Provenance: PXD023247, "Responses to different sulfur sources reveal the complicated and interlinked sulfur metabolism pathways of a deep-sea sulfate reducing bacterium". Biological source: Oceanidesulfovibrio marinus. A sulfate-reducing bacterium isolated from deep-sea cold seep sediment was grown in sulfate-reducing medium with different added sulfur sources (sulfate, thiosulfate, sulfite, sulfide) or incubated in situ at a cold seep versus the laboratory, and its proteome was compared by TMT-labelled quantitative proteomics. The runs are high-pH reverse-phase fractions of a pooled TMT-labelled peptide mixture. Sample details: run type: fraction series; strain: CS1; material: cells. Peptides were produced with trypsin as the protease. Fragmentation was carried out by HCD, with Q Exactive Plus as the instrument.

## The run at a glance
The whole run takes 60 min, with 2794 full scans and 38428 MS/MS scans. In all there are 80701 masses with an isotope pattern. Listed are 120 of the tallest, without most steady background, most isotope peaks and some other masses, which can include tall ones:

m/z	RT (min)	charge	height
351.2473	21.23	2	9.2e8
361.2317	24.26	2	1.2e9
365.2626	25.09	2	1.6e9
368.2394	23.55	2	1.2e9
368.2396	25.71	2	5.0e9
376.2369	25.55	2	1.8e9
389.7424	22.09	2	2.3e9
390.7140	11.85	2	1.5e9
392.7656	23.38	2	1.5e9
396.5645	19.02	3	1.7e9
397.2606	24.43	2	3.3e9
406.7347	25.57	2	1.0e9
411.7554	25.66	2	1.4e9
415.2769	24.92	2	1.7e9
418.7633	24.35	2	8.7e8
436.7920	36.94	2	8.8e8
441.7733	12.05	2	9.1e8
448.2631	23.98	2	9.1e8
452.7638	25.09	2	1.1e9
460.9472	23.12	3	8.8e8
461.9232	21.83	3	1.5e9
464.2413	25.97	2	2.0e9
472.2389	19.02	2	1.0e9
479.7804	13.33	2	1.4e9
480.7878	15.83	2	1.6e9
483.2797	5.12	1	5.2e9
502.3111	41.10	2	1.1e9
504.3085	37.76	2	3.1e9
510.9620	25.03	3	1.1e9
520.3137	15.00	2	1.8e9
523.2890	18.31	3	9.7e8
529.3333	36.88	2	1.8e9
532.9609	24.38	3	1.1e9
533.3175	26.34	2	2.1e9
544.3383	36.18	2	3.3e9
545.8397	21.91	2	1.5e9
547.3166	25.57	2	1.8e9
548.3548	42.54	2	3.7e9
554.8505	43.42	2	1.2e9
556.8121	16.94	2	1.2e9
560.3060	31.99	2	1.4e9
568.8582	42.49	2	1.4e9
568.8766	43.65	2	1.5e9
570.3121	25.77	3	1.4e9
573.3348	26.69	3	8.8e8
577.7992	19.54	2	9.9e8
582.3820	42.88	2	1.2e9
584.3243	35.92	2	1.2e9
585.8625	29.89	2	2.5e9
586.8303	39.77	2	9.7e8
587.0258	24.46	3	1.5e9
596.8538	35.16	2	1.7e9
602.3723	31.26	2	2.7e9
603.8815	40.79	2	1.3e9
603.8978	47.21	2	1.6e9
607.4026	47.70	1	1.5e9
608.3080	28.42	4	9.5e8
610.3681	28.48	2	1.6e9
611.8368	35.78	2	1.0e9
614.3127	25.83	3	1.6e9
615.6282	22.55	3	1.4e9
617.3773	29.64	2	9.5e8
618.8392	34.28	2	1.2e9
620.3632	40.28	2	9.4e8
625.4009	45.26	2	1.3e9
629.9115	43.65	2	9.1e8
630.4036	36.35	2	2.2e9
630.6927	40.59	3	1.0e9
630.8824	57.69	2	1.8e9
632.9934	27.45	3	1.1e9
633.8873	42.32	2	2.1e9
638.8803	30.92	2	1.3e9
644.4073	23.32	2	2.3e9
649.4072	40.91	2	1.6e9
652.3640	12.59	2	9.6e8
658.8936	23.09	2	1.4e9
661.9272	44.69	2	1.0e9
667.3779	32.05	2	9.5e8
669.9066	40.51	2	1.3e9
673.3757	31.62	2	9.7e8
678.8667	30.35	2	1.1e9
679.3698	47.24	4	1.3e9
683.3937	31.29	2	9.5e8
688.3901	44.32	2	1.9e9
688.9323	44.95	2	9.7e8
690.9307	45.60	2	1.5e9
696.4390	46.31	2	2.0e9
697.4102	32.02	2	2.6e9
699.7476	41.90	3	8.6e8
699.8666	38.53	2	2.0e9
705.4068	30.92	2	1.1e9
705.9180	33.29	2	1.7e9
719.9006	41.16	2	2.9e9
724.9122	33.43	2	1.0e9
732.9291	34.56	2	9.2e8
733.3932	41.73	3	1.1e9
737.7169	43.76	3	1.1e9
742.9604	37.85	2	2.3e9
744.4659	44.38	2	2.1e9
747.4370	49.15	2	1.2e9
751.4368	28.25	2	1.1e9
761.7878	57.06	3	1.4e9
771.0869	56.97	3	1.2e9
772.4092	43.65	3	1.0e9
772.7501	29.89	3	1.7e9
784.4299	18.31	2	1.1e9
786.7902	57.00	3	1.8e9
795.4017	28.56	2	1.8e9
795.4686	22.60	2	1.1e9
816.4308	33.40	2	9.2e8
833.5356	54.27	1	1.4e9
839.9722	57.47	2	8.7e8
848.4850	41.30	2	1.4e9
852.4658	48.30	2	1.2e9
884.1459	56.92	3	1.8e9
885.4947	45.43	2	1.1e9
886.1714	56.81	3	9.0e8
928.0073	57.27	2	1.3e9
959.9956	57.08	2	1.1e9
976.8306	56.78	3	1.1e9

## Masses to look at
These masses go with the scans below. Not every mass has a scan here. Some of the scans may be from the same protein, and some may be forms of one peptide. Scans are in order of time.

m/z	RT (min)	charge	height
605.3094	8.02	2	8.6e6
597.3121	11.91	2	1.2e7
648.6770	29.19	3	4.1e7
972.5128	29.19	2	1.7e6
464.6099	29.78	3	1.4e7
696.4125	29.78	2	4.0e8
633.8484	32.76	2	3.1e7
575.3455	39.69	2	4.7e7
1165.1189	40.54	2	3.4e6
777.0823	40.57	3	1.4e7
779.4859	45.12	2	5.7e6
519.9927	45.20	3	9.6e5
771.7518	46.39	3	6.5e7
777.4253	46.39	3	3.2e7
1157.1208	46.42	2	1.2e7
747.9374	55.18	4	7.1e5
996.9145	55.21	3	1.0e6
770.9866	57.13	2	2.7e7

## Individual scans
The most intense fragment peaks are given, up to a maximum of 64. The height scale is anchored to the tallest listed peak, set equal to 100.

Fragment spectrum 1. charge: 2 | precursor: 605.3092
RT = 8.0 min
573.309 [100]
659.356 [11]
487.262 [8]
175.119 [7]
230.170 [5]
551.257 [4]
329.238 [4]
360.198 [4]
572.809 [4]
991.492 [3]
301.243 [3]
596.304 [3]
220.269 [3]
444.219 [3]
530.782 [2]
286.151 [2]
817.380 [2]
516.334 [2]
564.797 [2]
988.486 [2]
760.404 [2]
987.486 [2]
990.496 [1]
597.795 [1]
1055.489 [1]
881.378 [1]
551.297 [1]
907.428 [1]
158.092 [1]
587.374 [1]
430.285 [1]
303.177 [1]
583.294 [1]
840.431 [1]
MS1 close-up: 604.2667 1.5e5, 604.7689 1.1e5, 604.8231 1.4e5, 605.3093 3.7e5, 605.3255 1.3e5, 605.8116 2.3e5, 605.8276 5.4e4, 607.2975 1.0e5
Fragment annotation: 175.12 -> y1; 303.18 -> y2; 551.26 -> y4; 881.38 -> y7; 329.24 -> b1; 430.29 -> b2; 659.36 -> b4; 760.40 -> b5; 158.09 -> y1-NH3; 286.15 -> y2-NH3; 487.26 -> y4-CH4SO; 817.38 -> y7-CH4SO; 301.24 -> a1; 516.33 -> a3; 573.31 -> precursor-CH4SO++; 596.30 -> precursor-H2O++; 230.17 -> whole tag
Possible identities:
1) [TMT6plex]-VTNDTM[Oxidation]QR [0.99]
Protein: Penicillin-binding protein activator LpoB (lpoB, A0A6P1ZD18)

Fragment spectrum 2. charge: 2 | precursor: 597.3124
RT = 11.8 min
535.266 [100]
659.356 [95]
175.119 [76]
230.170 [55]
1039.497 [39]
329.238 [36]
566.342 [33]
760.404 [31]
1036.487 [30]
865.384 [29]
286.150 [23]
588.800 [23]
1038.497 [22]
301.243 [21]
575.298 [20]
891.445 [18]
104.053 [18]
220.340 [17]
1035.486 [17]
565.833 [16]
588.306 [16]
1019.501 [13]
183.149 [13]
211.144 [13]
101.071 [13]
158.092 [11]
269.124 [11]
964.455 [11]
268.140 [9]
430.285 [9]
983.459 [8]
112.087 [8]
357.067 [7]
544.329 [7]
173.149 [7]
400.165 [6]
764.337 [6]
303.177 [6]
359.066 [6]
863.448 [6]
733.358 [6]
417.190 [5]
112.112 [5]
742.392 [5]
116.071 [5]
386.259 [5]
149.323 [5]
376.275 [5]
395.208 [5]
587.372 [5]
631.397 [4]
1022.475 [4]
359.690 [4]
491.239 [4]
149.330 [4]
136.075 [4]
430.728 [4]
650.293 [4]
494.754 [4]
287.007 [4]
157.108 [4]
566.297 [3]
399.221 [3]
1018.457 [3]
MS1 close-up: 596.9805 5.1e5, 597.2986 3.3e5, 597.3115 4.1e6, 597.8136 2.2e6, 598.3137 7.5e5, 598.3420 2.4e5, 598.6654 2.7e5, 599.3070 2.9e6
Compared with scan 1, the neutral mass is about 15.99 Da lighter. Shared peaks include that scan's b1, b2, b4, b5, y1 and y2. Moved by the same mass: that scan's y4 to 535.27, y7 to 865.38.
Fragment annotation: 175.12 -> y1; 303.18 -> y2; 535.27 -> y4; 650.29 -> y5; 764.34 -> y6; 865.38 -> y7; 329.24 -> b1; 430.29 -> b2; 544.33 -> b3; 659.36 -> b4; 760.40 -> b5; 891.45 -> b6; 1019.50 -> b7; 157.11 -> y1-H2O; 158.09 -> y1-NH3; 286.15 -> y2-NH3; 417.19 -> y3-NH3; 742.39 -> b5-H2O; 301.24 -> a1; 863.45 -> a6; 588.31 -> precursor-H2O++; 588.80 -> precursor-NH3++; 101.07 -> immonium Q; 104.05 -> immonium M; 112.09 -> immonium R-NH3; 230.17 -> whole tag
Possible identities:
1) [TMT6plex]-VTNDTMQR [0.99]
Protein: Penicillin-binding protein activator LpoB (lpoB, A0A6P1ZD18)

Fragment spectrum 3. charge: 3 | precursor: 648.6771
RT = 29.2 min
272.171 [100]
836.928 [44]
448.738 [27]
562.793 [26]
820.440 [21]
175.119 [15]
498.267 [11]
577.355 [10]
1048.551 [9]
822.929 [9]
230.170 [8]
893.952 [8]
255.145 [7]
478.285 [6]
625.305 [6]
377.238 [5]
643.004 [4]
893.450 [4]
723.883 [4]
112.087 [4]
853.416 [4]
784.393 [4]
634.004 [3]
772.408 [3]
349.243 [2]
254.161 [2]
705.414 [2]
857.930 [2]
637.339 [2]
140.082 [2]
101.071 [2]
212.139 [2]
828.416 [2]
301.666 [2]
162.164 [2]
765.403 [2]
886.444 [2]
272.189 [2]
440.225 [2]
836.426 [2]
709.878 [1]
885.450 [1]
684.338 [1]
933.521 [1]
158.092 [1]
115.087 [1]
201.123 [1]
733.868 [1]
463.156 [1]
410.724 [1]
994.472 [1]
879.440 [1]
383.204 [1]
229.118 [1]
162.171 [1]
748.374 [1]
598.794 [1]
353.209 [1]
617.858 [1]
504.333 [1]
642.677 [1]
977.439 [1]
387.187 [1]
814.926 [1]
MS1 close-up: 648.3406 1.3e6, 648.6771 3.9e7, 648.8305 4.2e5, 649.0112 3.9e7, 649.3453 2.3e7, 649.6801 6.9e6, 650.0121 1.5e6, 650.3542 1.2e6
Fragment annotation: 175.12 -> y1; 272.17 -> y2; 498.27 -> y4; 448.74 -> y7++; 562.79 -> y9++; 684.34 -> y11++; 733.87 -> y12++; 784.39 -> y13++; 377.24 -> b1; 478.29 -> b2; 577.36 -> b3; 705.41 -> b4; 820.44 -> b5; 933.52 -> b6; 1048.55 -> b7; 723.88 -> b10++; 772.41 -> b11++; 836.93 -> b12++; 885.45 -> b13++; 158.09 -> y1-NH3; 254.16 -> y2-H2O; 255.15 -> y2-NH3; 383.20 -> y3-H2O; 637.34 -> y5-NH3; 765.40 -> y6-NH3; 879.44 -> y7-NH3; 440.23 -> y7-NH3++; 994.47 -> y8-NH3; 828.42 -> b12-NH3++; 349.24 -> a1; 642.68 -> precursor-H2O+++; 643.00 -> precursor-NH3+++; 201.12 -> internal TV; 229.12 -> internal DL; 101.07 -> immonium Q; 112.09 -> immonium R-NH3; 230.17 -> whole tag
Possible identities:
1) [TMT6plex]-FTVQDLDNQRPEPR [0.99]
Protein: Sensory/regulatory protein RpfC (DQK91_15265, A0A6P1ZDP1)

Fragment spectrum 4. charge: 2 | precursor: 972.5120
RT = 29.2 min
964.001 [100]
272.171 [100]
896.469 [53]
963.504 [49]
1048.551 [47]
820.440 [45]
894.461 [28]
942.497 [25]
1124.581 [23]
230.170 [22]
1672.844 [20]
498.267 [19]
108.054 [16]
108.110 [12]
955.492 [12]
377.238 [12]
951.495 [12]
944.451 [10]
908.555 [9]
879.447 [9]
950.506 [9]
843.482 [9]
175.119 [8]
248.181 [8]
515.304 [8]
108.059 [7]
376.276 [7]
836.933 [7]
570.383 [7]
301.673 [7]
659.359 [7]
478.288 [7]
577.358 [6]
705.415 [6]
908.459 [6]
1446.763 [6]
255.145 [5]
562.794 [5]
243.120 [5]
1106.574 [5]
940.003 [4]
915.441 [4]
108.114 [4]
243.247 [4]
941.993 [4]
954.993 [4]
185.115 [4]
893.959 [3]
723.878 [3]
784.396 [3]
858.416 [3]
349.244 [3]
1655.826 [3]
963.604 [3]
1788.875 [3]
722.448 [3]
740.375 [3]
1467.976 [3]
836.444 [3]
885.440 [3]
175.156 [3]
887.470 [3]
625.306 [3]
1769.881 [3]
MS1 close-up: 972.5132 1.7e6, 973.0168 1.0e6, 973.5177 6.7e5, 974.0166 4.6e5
Same neutral mass as scan 3, at another charge and at about the same time. Shared peaks include scan 3's b7, b10++, b12++, y1, y2, y4, y9++ and y13++.
Fragment annotation: 175.12 -> y1; 272.17 -> y2; 498.27 -> y4; 896.47 -> y7; 1124.58 -> y9; 562.79 -> y9++; 784.40 -> y13++; 377.24 -> b1; 478.29 -> b2; 577.36 -> b3; 705.42 -> b4; 820.44 -> b5; 1048.55 -> b7; 1446.76 -> b10; 723.88 -> b10++; 1672.84 -> b12; 836.93 -> b12++; 1769.88 -> b13; 255.15 -> y2-NH3; 879.45 -> y7-NH3; 1106.57 -> y9-H2O; 1655.83 -> b12-NH3; 349.24 -> a1; 963.50 -> precursor-H2O++; 964.00 -> precursor-NH3++; 230.17 -> whole tag
Possible identities:
1) [TMT6plex]-FTVQDLDNQRPEPR [0.99]
Protein: Sensory/regulatory protein RpfC (DQK91_15265, A0A6P1ZDP1)

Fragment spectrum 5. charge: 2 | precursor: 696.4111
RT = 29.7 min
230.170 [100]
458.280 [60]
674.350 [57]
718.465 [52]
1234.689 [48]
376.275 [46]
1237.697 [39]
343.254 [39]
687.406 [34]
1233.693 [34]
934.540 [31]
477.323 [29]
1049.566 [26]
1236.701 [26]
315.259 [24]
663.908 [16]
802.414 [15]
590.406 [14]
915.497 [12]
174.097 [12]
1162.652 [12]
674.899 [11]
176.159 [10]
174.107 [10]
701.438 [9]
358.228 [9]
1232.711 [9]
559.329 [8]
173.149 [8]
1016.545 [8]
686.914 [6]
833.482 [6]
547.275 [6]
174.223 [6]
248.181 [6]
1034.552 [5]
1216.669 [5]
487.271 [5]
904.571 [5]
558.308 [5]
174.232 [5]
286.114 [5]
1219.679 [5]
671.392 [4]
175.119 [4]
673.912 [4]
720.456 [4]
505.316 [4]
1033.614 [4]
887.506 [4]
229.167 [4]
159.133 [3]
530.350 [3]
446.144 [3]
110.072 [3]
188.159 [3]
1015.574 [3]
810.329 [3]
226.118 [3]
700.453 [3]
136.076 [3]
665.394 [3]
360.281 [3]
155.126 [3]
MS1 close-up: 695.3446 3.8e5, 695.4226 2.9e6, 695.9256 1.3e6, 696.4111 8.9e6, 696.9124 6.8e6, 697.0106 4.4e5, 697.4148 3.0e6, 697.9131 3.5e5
Fragment annotation: 376.28 -> y1; 477.32 -> y2; 590.41 -> y3; 718.47 -> y4; 934.54 -> y6; 1049.57 -> y7; 343.25 -> b1; 458.28 -> b2; 559.33 -> b3; 674.35 -> b4; 802.41 -> b5; 915.50 -> b6; 1016.55 -> b7; 700.45 -> y4-H2O; 701.44 -> y4-NH3; 315.26 -> a1; 887.51 -> a6; 687.41 -> precursor-H2O++; 230.17 -> whole tag
Possible identities:
1) [TMT6plex]-IDTDQLTK[TMT6plex] [0.99]
Protein: Penicillin-binding protein activator LpoB (lpoB, A0A6P1ZD18)

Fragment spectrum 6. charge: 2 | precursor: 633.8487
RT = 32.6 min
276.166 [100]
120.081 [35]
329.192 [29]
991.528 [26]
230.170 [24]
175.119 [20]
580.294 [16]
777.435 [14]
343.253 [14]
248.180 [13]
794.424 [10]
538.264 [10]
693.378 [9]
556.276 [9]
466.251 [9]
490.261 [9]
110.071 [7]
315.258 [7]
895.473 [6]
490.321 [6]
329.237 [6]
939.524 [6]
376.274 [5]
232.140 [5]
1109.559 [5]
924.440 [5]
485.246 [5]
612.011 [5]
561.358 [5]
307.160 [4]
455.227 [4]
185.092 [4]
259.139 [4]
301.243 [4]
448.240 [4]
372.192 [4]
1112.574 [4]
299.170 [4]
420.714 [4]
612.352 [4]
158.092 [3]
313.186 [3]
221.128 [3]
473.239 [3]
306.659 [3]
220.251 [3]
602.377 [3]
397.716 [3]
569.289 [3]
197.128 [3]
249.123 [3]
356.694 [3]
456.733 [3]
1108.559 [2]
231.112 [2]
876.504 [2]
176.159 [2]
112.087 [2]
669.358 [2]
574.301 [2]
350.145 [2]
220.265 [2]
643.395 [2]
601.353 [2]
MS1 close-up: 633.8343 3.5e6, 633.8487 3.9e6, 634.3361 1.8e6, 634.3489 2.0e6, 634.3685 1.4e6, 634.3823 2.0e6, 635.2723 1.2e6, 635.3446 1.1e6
Fragment annotation: 175.12 -> y1; 276.17 -> y2; 490.26 -> y4; 924.44 -> y8; 343.25 -> b1; 490.32 -> b2; 561.36 -> b3; 777.44 -> b5; 876.50 -> b6; 991.53 -> b7; 158.09 -> y1-NH3; 259.14 -> y2-NH3; 473.24 -> y4-NH3; 315.26 -> a1; 112.09 -> immonium R-NH3; 120.08 -> immonium F; 230.17 -> whole tag
Possible identities:
1) [TMT6plex]-IFATDVDTR [0.99]
Protein: Sensory/regulatory protein RpfC (DQK91_15265, A0A6P1ZDP1)

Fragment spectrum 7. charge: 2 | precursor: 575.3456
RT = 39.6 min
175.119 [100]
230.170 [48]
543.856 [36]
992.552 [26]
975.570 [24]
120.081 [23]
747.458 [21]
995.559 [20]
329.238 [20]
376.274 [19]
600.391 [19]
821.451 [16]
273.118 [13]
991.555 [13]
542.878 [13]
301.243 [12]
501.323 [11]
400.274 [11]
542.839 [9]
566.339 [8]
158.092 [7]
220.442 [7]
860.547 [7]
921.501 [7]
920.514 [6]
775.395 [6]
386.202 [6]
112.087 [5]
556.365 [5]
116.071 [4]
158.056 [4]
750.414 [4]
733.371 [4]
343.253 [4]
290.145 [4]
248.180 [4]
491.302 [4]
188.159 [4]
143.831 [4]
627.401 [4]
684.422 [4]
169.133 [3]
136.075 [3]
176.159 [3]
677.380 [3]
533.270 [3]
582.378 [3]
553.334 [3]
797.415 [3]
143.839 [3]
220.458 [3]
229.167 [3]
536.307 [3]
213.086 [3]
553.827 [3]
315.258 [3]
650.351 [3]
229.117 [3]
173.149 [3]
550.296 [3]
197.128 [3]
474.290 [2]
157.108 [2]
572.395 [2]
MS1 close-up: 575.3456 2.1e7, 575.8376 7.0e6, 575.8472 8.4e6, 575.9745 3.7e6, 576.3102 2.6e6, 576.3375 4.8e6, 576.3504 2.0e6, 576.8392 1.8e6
Fragment annotation: 175.12 -> y1; 290.15 -> y2; 550.30 -> y4; 750.41 -> y6; 821.45 -> y7; 329.24 -> b1; 400.27 -> b2; 501.32 -> b3; 600.39 -> b4; 747.46 -> b5; 860.55 -> b6; 975.57 -> b7; 157.11 -> y1-H2O; 158.09 -> y1-NH3; 273.12 -> y2-NH3; 386.20 -> y3-NH3; 533.27 -> y4-NH3; 582.38 -> b4-H2O; 301.24 -> a1; 572.40 -> a4; 566.34 -> precursor-H2O++; 229.12 -> internal LD; 112.09 -> immonium R-NH3; 120.08 -> immonium F; 230.17 -> whole tag
Possible identities:
1) [TMT6plex]-VATVFLDR [0.99]
Protein: Sensory/regulatory protein RpfC (DQK91_15265, A0A6P1ZDP1)

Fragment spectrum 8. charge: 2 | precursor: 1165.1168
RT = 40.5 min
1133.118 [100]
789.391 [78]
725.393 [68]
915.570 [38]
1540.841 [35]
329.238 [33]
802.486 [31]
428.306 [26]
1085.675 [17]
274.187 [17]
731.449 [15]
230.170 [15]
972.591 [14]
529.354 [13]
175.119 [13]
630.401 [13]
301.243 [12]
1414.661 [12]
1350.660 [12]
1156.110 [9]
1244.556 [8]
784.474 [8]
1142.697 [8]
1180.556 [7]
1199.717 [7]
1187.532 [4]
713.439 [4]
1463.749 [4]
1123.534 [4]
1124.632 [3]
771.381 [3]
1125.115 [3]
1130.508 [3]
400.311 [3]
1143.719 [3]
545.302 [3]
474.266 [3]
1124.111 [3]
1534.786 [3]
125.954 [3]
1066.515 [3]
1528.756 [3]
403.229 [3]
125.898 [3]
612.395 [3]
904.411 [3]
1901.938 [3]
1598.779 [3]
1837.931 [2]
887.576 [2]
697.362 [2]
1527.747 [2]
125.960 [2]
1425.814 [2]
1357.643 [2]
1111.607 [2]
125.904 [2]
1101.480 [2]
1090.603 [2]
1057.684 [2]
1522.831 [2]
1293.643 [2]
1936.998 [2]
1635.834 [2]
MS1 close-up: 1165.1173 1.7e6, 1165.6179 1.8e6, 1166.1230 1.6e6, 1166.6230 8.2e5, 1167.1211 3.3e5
Fragment annotation: 175.12 -> y1; 274.19 -> y2; 403.23 -> y3; 474.27 -> y4; 545.30 -> y5; 789.39 -> y7; 904.41 -> y8; 1130.51 -> y10; 1187.53 -> y11; 1244.56 -> y12; 1357.64 -> y13; 1414.66 -> y14; 1527.75 -> y15; 1598.78 -> y16; 1901.94 -> y19; 329.24 -> b1; 428.31 -> b2; 529.35 -> b3; 630.40 -> b4; 731.45 -> b5; 802.49 -> b6; 915.57 -> b7; 972.59 -> b8; 1085.68 -> b9; 1142.70 -> b10; 1199.72 -> b11; 1425.81 -> b13; 1540.84 -> b14; 725.39 -> y7-CH4SO; 771.38 -> y7-H2O; 1066.52 -> y10-CH4SO; 1123.53 -> y11-CH4SO; 1180.56 -> y12-CH4SO; 1293.64 -> y13-CH4SO; 1350.66 -> y14-CH4SO; 1463.75 -> y15-CH4SO; 1534.79 -> y16-CH4SO; 1635.83 -> y17-CH4SO; 1837.93 -> y19-CH4SO; 1937.00 -> y20-CH4SO; 612.40 -> b4-H2O; 713.44 -> b5-H2O; 784.47 -> b6-H2O; 1522.83 -> b14-H2O; 301.24 -> a1; 400.31 -> a2; 887.58 -> a7; 1057.68 -> a9; 1133.12 -> precursor-CH4SO++; 1156.11 -> precursor-H2O++; 230.17 -> whole tag; 1528.76 -> y15 M+1
Possible identities:
1) [TMT6plex]-VVTTTAIGLGGPEDPM[Oxidation]AAEVR [0.99]
Protein: Penicillin-binding protein activator LpoB (lpoB, A0A6P1ZD18)

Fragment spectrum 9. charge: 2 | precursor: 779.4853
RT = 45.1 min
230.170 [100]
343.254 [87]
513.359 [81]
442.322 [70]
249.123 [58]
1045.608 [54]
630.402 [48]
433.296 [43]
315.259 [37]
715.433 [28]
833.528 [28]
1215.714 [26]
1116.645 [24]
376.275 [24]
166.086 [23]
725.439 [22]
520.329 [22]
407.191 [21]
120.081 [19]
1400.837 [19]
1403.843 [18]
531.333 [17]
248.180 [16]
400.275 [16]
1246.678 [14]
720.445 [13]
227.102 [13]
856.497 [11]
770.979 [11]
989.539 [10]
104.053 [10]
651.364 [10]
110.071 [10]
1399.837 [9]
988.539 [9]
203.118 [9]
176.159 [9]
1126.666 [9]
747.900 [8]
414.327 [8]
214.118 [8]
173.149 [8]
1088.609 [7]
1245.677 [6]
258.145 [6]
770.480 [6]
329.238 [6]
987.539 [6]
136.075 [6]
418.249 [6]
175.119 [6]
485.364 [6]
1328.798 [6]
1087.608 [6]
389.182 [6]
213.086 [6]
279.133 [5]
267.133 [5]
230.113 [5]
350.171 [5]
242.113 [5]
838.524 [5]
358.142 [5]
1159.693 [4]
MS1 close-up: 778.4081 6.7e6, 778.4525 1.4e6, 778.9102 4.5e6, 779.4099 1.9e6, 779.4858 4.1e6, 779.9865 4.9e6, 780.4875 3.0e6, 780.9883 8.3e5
Fragment annotation: 376.28 -> y1; 433.30 -> y2; 520.33 -> y3; 720.45 -> y5; 833.53 -> y6; 1045.61 -> y8; 1116.65 -> y9; 1215.71 -> y10; 343.25 -> b1; 442.32 -> b2; 513.36 -> b3; 725.44 -> b5; 838.52 -> b6; 315.26 -> a1; 414.33 -> a2; 485.36 -> a3; 770.48 -> precursor-H2O++; 213.09 -> internal PD; 258.15 -> internal LSG; 230.17 -> whole tag; 770.98 -> precursor-H2O++ M+1
Possible identities:
1) [TMT6plex]-IVAPDLSLSGK[TMT6plex] [0.99]
Protein: Penicillin-binding protein activator LpoB (lpoB, A0A6P1ZD18)

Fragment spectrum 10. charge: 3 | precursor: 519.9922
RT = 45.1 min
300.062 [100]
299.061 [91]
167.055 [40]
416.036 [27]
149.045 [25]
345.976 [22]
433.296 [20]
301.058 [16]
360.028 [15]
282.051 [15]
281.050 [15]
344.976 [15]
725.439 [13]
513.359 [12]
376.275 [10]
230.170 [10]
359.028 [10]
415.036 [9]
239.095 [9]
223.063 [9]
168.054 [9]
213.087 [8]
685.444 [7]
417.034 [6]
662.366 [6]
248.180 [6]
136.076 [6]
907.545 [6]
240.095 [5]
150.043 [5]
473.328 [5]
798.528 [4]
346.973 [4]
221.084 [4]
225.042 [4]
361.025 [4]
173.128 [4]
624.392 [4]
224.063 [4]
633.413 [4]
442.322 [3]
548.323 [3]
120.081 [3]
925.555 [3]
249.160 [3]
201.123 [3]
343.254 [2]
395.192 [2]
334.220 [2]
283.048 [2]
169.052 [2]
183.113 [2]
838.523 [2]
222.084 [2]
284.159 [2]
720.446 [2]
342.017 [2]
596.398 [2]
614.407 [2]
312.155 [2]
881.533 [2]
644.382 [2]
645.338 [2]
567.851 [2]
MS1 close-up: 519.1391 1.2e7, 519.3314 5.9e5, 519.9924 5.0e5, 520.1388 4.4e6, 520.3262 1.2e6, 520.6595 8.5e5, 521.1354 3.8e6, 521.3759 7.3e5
The same neutral mass as scan 9, in a different charge state and at about the same time. The peaks in common include that scan's b1, b2, b3, b5, b6, y1, y2 and y5.
Fragment annotation: 376.28 -> y1; 433.30 -> y2; 633.41 -> y4; 720.45 -> y5; 343.25 -> b1; 442.32 -> b2; 513.36 -> b3; 725.44 -> b5; 838.52 -> b6; 925.56 -> b7; 907.55 -> b7-H2O; 230.17 -> whole tag
Possible identities:
1) [TMT6plex]-IVAPDLSLSGK[TMT6plex] [0.90]
Protein: Penicillin-binding protein activator LpoB (lpoB, A0A6P1ZD18)

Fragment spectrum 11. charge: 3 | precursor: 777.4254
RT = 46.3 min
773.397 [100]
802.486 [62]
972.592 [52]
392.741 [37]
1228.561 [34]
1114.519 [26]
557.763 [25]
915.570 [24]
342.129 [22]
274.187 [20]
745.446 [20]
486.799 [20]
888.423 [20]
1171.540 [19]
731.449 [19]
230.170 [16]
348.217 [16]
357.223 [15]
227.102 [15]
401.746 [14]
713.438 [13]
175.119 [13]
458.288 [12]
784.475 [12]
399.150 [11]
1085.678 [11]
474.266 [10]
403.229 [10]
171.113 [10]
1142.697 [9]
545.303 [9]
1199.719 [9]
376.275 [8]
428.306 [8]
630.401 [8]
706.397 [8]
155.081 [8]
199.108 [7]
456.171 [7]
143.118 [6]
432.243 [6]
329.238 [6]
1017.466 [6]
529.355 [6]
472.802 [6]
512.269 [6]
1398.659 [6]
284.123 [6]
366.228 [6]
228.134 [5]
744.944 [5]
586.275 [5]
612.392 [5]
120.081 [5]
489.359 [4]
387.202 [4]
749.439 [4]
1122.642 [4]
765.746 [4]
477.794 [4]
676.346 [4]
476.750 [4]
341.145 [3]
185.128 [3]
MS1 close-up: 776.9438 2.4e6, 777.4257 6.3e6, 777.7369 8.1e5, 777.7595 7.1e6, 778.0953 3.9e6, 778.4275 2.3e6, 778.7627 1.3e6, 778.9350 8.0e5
Fragment annotation: 175.12 -> y1; 274.19 -> y2; 403.23 -> y3; 474.27 -> y4; 545.30 -> y5; 676.35 -> y6; 773.40 -> y7; 387.20 -> y7++; 888.42 -> y8; 1017.47 -> y9; 329.24 -> b1; 428.31 -> b2; 529.36 -> b3; 630.40 -> b4; 731.45 -> b5; 802.49 -> b6; 915.57 -> b7; 972.59 -> b8; 1085.68 -> b9; 1142.70 -> b10; 1199.72 -> b11; 612.39 -> b4-H2O; 713.44 -> b5-H2O; 784.48 -> b6-H2O; 143.12 -> internal IG-CO; 171.11 -> internal IG; 185.13 -> internal AI; 228.13 -> internal GLG; 342.13 -> internal EDP; 230.17 -> whole tag
Possible identities:
1) [TMT6plex]-VVTTTAIGLGGP[Oxidation]EDPMAAEVR isolated at M+1 [0.90]
Protein: Penicillin-binding protein activator LpoB (lpoB, A0A6P1ZD18)

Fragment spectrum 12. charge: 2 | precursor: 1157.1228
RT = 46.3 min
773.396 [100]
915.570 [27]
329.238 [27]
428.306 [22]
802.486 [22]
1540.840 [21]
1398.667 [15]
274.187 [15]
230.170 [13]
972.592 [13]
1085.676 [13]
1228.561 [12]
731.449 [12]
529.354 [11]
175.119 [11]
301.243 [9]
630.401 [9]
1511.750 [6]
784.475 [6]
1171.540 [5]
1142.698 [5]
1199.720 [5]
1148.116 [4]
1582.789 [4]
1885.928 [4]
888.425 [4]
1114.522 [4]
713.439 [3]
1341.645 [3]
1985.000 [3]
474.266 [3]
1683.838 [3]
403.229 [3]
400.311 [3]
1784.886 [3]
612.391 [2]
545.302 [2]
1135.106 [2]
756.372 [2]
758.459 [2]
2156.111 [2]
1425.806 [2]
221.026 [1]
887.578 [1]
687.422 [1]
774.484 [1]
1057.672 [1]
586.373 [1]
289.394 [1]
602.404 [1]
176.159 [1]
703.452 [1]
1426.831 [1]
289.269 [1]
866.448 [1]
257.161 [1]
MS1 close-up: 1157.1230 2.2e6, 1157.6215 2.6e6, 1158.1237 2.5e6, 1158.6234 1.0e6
Compared with scan 8, this peptide measures about 15.99 Da lighter. Recurring here: scan 8's b11, b13, b14, y1, y2, y3, y4 and y5. Shifted by that mass: that scan's y7 to 773.40, y8 to 888.43, y10 to 1114.52, y11 to 1171.54, y12 to 1228.56.
Fragment annotation: 175.12 -> y1; 274.19 -> y2; 403.23 -> y3; 474.27 -> y4; 545.30 -> y5; 773.40 -> y7; 888.43 -> y8; 1114.52 -> y10; 1171.54 -> y11; 1228.56 -> y12; 1341.65 -> y13; 1398.67 -> y14; 1511.75 -> y15; 756.37 -> y15++; 1582.79 -> y16; 1683.84 -> y17; 1784.89 -> y18; 1885.93 -> y19; 1985.00 -> y20; 329.24 -> b1; 428.31 -> b2; 529.35 -> b3; 630.40 -> b4; 731.45 -> b5; 802.49 -> b6; 915.57 -> b7; 972.59 -> b8; 1085.68 -> b9; 1142.70 -> b10; 1199.72 -> b11; 1425.81 -> b13; 1540.84 -> b14; 257.16 -> y2-NH3; 612.39 -> b4-H2O; 713.44 -> b5-H2O; 784.48 -> b6-H2O; 301.24 -> a1; 400.31 -> a2; 602.40 -> a4; 703.45 -> a5; 887.58 -> a7; 1148.12 -> precursor-H2O++; 230.17 -> whole tag
Possible identities:
1) [TMT6plex]-VVTTTAIGLGGPEDPMAAEVR [0.99]
Protein: Penicillin-binding protein activator LpoB (lpoB, A0A6P1ZD18)

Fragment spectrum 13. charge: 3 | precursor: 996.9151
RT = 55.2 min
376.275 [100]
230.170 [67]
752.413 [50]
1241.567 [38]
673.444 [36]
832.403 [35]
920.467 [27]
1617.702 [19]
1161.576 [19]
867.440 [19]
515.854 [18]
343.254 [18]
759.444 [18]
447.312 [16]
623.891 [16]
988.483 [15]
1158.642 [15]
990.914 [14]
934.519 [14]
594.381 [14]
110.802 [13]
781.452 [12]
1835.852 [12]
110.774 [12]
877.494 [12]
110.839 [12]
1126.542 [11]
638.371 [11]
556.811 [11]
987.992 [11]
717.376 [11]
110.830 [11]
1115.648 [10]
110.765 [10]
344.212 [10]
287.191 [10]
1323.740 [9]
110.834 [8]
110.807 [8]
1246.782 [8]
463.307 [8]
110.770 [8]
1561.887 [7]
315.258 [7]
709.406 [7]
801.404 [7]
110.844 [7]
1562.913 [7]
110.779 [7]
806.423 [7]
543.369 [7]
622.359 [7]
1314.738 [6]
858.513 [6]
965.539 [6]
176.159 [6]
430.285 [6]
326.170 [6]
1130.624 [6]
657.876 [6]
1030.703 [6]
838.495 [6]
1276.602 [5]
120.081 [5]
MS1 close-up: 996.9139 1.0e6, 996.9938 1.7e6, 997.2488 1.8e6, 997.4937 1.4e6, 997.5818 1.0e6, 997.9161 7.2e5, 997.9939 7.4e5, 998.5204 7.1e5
Fragment annotation: 376.28 -> y1; 463.31 -> y2; 673.44 -> y4; 1030.70 -> y5; 515.85 -> y5++; 1246.78 -> y7; 623.89 -> y7++; 1561.89 -> y9; 781.45 -> y9++; 1115.65 -> y16++; 1323.74 -> y20++; 343.25 -> b1; 430.29 -> b2; 543.37 -> b3; 759.44 -> b5; 858.51 -> b6; 1130.62 -> b9; 1314.74 -> b11; 1158.64 -> b17++; 315.26 -> a1; 990.91 -> precursor-H2O+++; 230.17 -> whole tag
Possible identities:
1) [TMT6plex]-LSLTDVNTGLAIWESEK[TMT6plex]PISK[TMT6plex] [0.99]
Protein: Penicillin-binding protein activator LpoB (lpoB, A0A6P1ZD18)

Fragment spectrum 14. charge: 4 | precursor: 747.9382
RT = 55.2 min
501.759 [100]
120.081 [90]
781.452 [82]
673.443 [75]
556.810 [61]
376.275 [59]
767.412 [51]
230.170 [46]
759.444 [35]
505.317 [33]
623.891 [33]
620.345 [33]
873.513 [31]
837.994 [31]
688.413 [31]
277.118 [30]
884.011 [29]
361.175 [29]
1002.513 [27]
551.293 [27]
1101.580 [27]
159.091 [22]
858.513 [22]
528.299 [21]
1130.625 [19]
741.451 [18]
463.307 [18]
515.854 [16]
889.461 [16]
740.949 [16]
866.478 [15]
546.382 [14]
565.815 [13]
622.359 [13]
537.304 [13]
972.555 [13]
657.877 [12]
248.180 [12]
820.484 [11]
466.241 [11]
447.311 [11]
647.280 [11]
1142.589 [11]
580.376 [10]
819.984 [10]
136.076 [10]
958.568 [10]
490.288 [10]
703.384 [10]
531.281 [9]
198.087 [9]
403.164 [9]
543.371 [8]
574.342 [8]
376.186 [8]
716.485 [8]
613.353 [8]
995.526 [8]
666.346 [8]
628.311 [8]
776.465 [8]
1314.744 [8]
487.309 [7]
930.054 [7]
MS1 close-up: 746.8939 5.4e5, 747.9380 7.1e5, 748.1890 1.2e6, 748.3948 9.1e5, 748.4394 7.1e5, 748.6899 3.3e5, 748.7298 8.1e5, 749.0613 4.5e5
Same neutral mass as scan 13, at another charge and at about the same time. Recurring here: that scan's b9, b11, y1, y2, y4, y5++, y7++ and y9++.
Fragment annotation: 376.28 -> y1; 463.31 -> y2; 673.44 -> y4; 515.85 -> y5++; 580.38 -> y6++; 623.89 -> y7++; 688.41 -> y8++; 781.45 -> y9++; 837.99 -> y10++; 873.51 -> y11++; 930.05 -> y12++; 958.57 -> y13++; 543.37 -> b3; 759.44 -> b5; 858.51 -> b6; 972.56 -> b7; 1130.63 -> b9; 1314.74 -> b11; 403.16 -> internal WES; 574.34 -> internal SEK[TMT6plex]; 703.38 -> internal ESEK[TMT6plex]; 159.09 -> immonium W; 230.17 -> whole tag
Possible identities:
1) [TMT6plex]-LSLTDVNTGLAIWESEK[TMT6plex]PISK[TMT6plex] [0.99]
Protein: Penicillin-binding protein activator LpoB (lpoB, A0A6P1ZD18)

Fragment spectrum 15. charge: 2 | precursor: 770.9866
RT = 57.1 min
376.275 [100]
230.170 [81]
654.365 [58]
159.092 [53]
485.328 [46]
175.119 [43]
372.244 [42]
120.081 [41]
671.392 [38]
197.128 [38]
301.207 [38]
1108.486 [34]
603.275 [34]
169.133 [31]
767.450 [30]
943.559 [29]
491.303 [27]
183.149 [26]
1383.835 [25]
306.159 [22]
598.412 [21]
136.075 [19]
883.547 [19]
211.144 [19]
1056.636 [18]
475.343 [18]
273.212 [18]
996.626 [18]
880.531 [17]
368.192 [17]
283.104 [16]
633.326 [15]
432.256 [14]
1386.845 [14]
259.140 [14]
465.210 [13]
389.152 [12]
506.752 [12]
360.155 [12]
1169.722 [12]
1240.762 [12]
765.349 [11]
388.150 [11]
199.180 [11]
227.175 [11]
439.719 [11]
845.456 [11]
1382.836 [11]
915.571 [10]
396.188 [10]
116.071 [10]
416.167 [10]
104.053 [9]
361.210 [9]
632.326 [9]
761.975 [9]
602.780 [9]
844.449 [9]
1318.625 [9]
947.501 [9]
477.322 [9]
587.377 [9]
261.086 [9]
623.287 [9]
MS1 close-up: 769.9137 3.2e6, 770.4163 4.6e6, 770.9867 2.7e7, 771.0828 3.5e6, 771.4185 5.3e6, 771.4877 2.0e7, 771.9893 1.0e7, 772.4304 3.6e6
Fragment annotation: 175.12 -> y1; 432.26 -> y4; 943.56 -> y9; 1056.64 -> y10; 1169.72 -> y11; 1240.76 -> y12; 301.21 -> b1; 372.24 -> b2; 485.33 -> b3; 598.41 -> b4; 883.55 -> b7; 996.63 -> b8; 259.14 -> y2-NH3; 273.21 -> a1; 761.98 -> precursor-H2O++; 230.17 -> whole tag
Possible identities:
1) [TMT6plex]-AALIGDLLIGVTR [0.99]
Protein: Sensory/regulatory protein RpfC (DQK91_15265, A0A6P1ZDP1)
Probable co-eluting peptide: [TMT6plex]-M[Oxidation]VC[Carbamidomethyl]ELDDPLILIYDK[TMT6plex] (3+, m/z 771.08): 376.28 -> y1; 491.30 -> y2; 654.37 -> y3; 765.35 -> b4; 767.45 -> y4; 880.53 -> y5; 1108.49 -> b7; 1318.63 -> b9

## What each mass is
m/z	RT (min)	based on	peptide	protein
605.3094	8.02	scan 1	[TMT6plex]-VTNDTM[Oxidation]QR	lpoB
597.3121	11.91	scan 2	[TMT6plex]-VTNDTMQR	lpoB
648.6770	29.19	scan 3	[TMT6plex]-FTVQDLDNQRPEPR	Sensory/regulatory protein RpfC (A0A6P1ZDP1)
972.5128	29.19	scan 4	[TMT6plex]-FTVQDLDNQRPEPR	Sensory/regulatory protein RpfC (A0A6P1ZDP1)
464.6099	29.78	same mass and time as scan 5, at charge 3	[TMT6plex]-IDTDQLTK[TMT6plex]	lpoB
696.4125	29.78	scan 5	[TMT6plex]-IDTDQLTK[TMT6plex]	lpoB
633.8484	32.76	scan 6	[TMT6plex]-IFATDVDTR	Sensory/regulatory protein RpfC (A0A6P1ZDP1)
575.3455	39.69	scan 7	[TMT6plex]-VATVFLDR	Sensory/regulatory protein RpfC (A0A6P1ZDP1)
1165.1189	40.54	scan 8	[TMT6plex]-VVTTTAIGLGGPEDPM[Oxidation]AAEVR	lpoB
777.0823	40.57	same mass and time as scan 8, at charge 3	[TMT6plex]-VVTTTAIGLGGPEDPM[Oxidation]AAEVR	lpoB
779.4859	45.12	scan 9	[TMT6plex]-IVAPDLSLSGK[TMT6plex]	lpoB
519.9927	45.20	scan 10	[TMT6plex]-IVAPDLSLSGK[TMT6plex]	lpoB
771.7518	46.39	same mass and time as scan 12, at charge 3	[TMT6plex]-VVTTTAIGLGGPEDPMAAEVR	lpoB
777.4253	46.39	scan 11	[TMT6plex]-VVTTTAIGLGGP[Oxidation]EDPMAAEVR isolated at M+1	lpoB
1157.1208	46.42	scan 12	[TMT6plex]-VVTTTAIGLGGPEDPMAAEVR	lpoB
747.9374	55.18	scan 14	[TMT6plex]-LSLTDVNTGLAIWESEK[TMT6plex]PISK[TMT6plex]	lpoB
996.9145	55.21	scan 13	[TMT6plex]-LSLTDVNTGLAIWESEK[TMT6plex]PISK[TMT6plex]	lpoB
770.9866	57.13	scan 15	[TMT6plex]-AALIGDLLIGVTR	Sensory/regulatory protein RpfC (A0A6P1ZDP1)

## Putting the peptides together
- Scans 1, 2, 5, 8, 9, 10, 11, 12, 13 and 14: 5 peptides of Penicillin-binding protein activator LpoB (lpoB, A0A6P1ZD18). These scans cover residues 78-93, 105-125, 144-154 and 175-195 of its 204 residues.
- Scans 3, 4, 6, 7 and 15: 4 peptides of Sensory/regulatory protein RpfC (DQK91_15265, A0A6P1ZDP1). These scans cover residues 272-284, 348-356, 499-512 and 734-741 of its 1897 residues.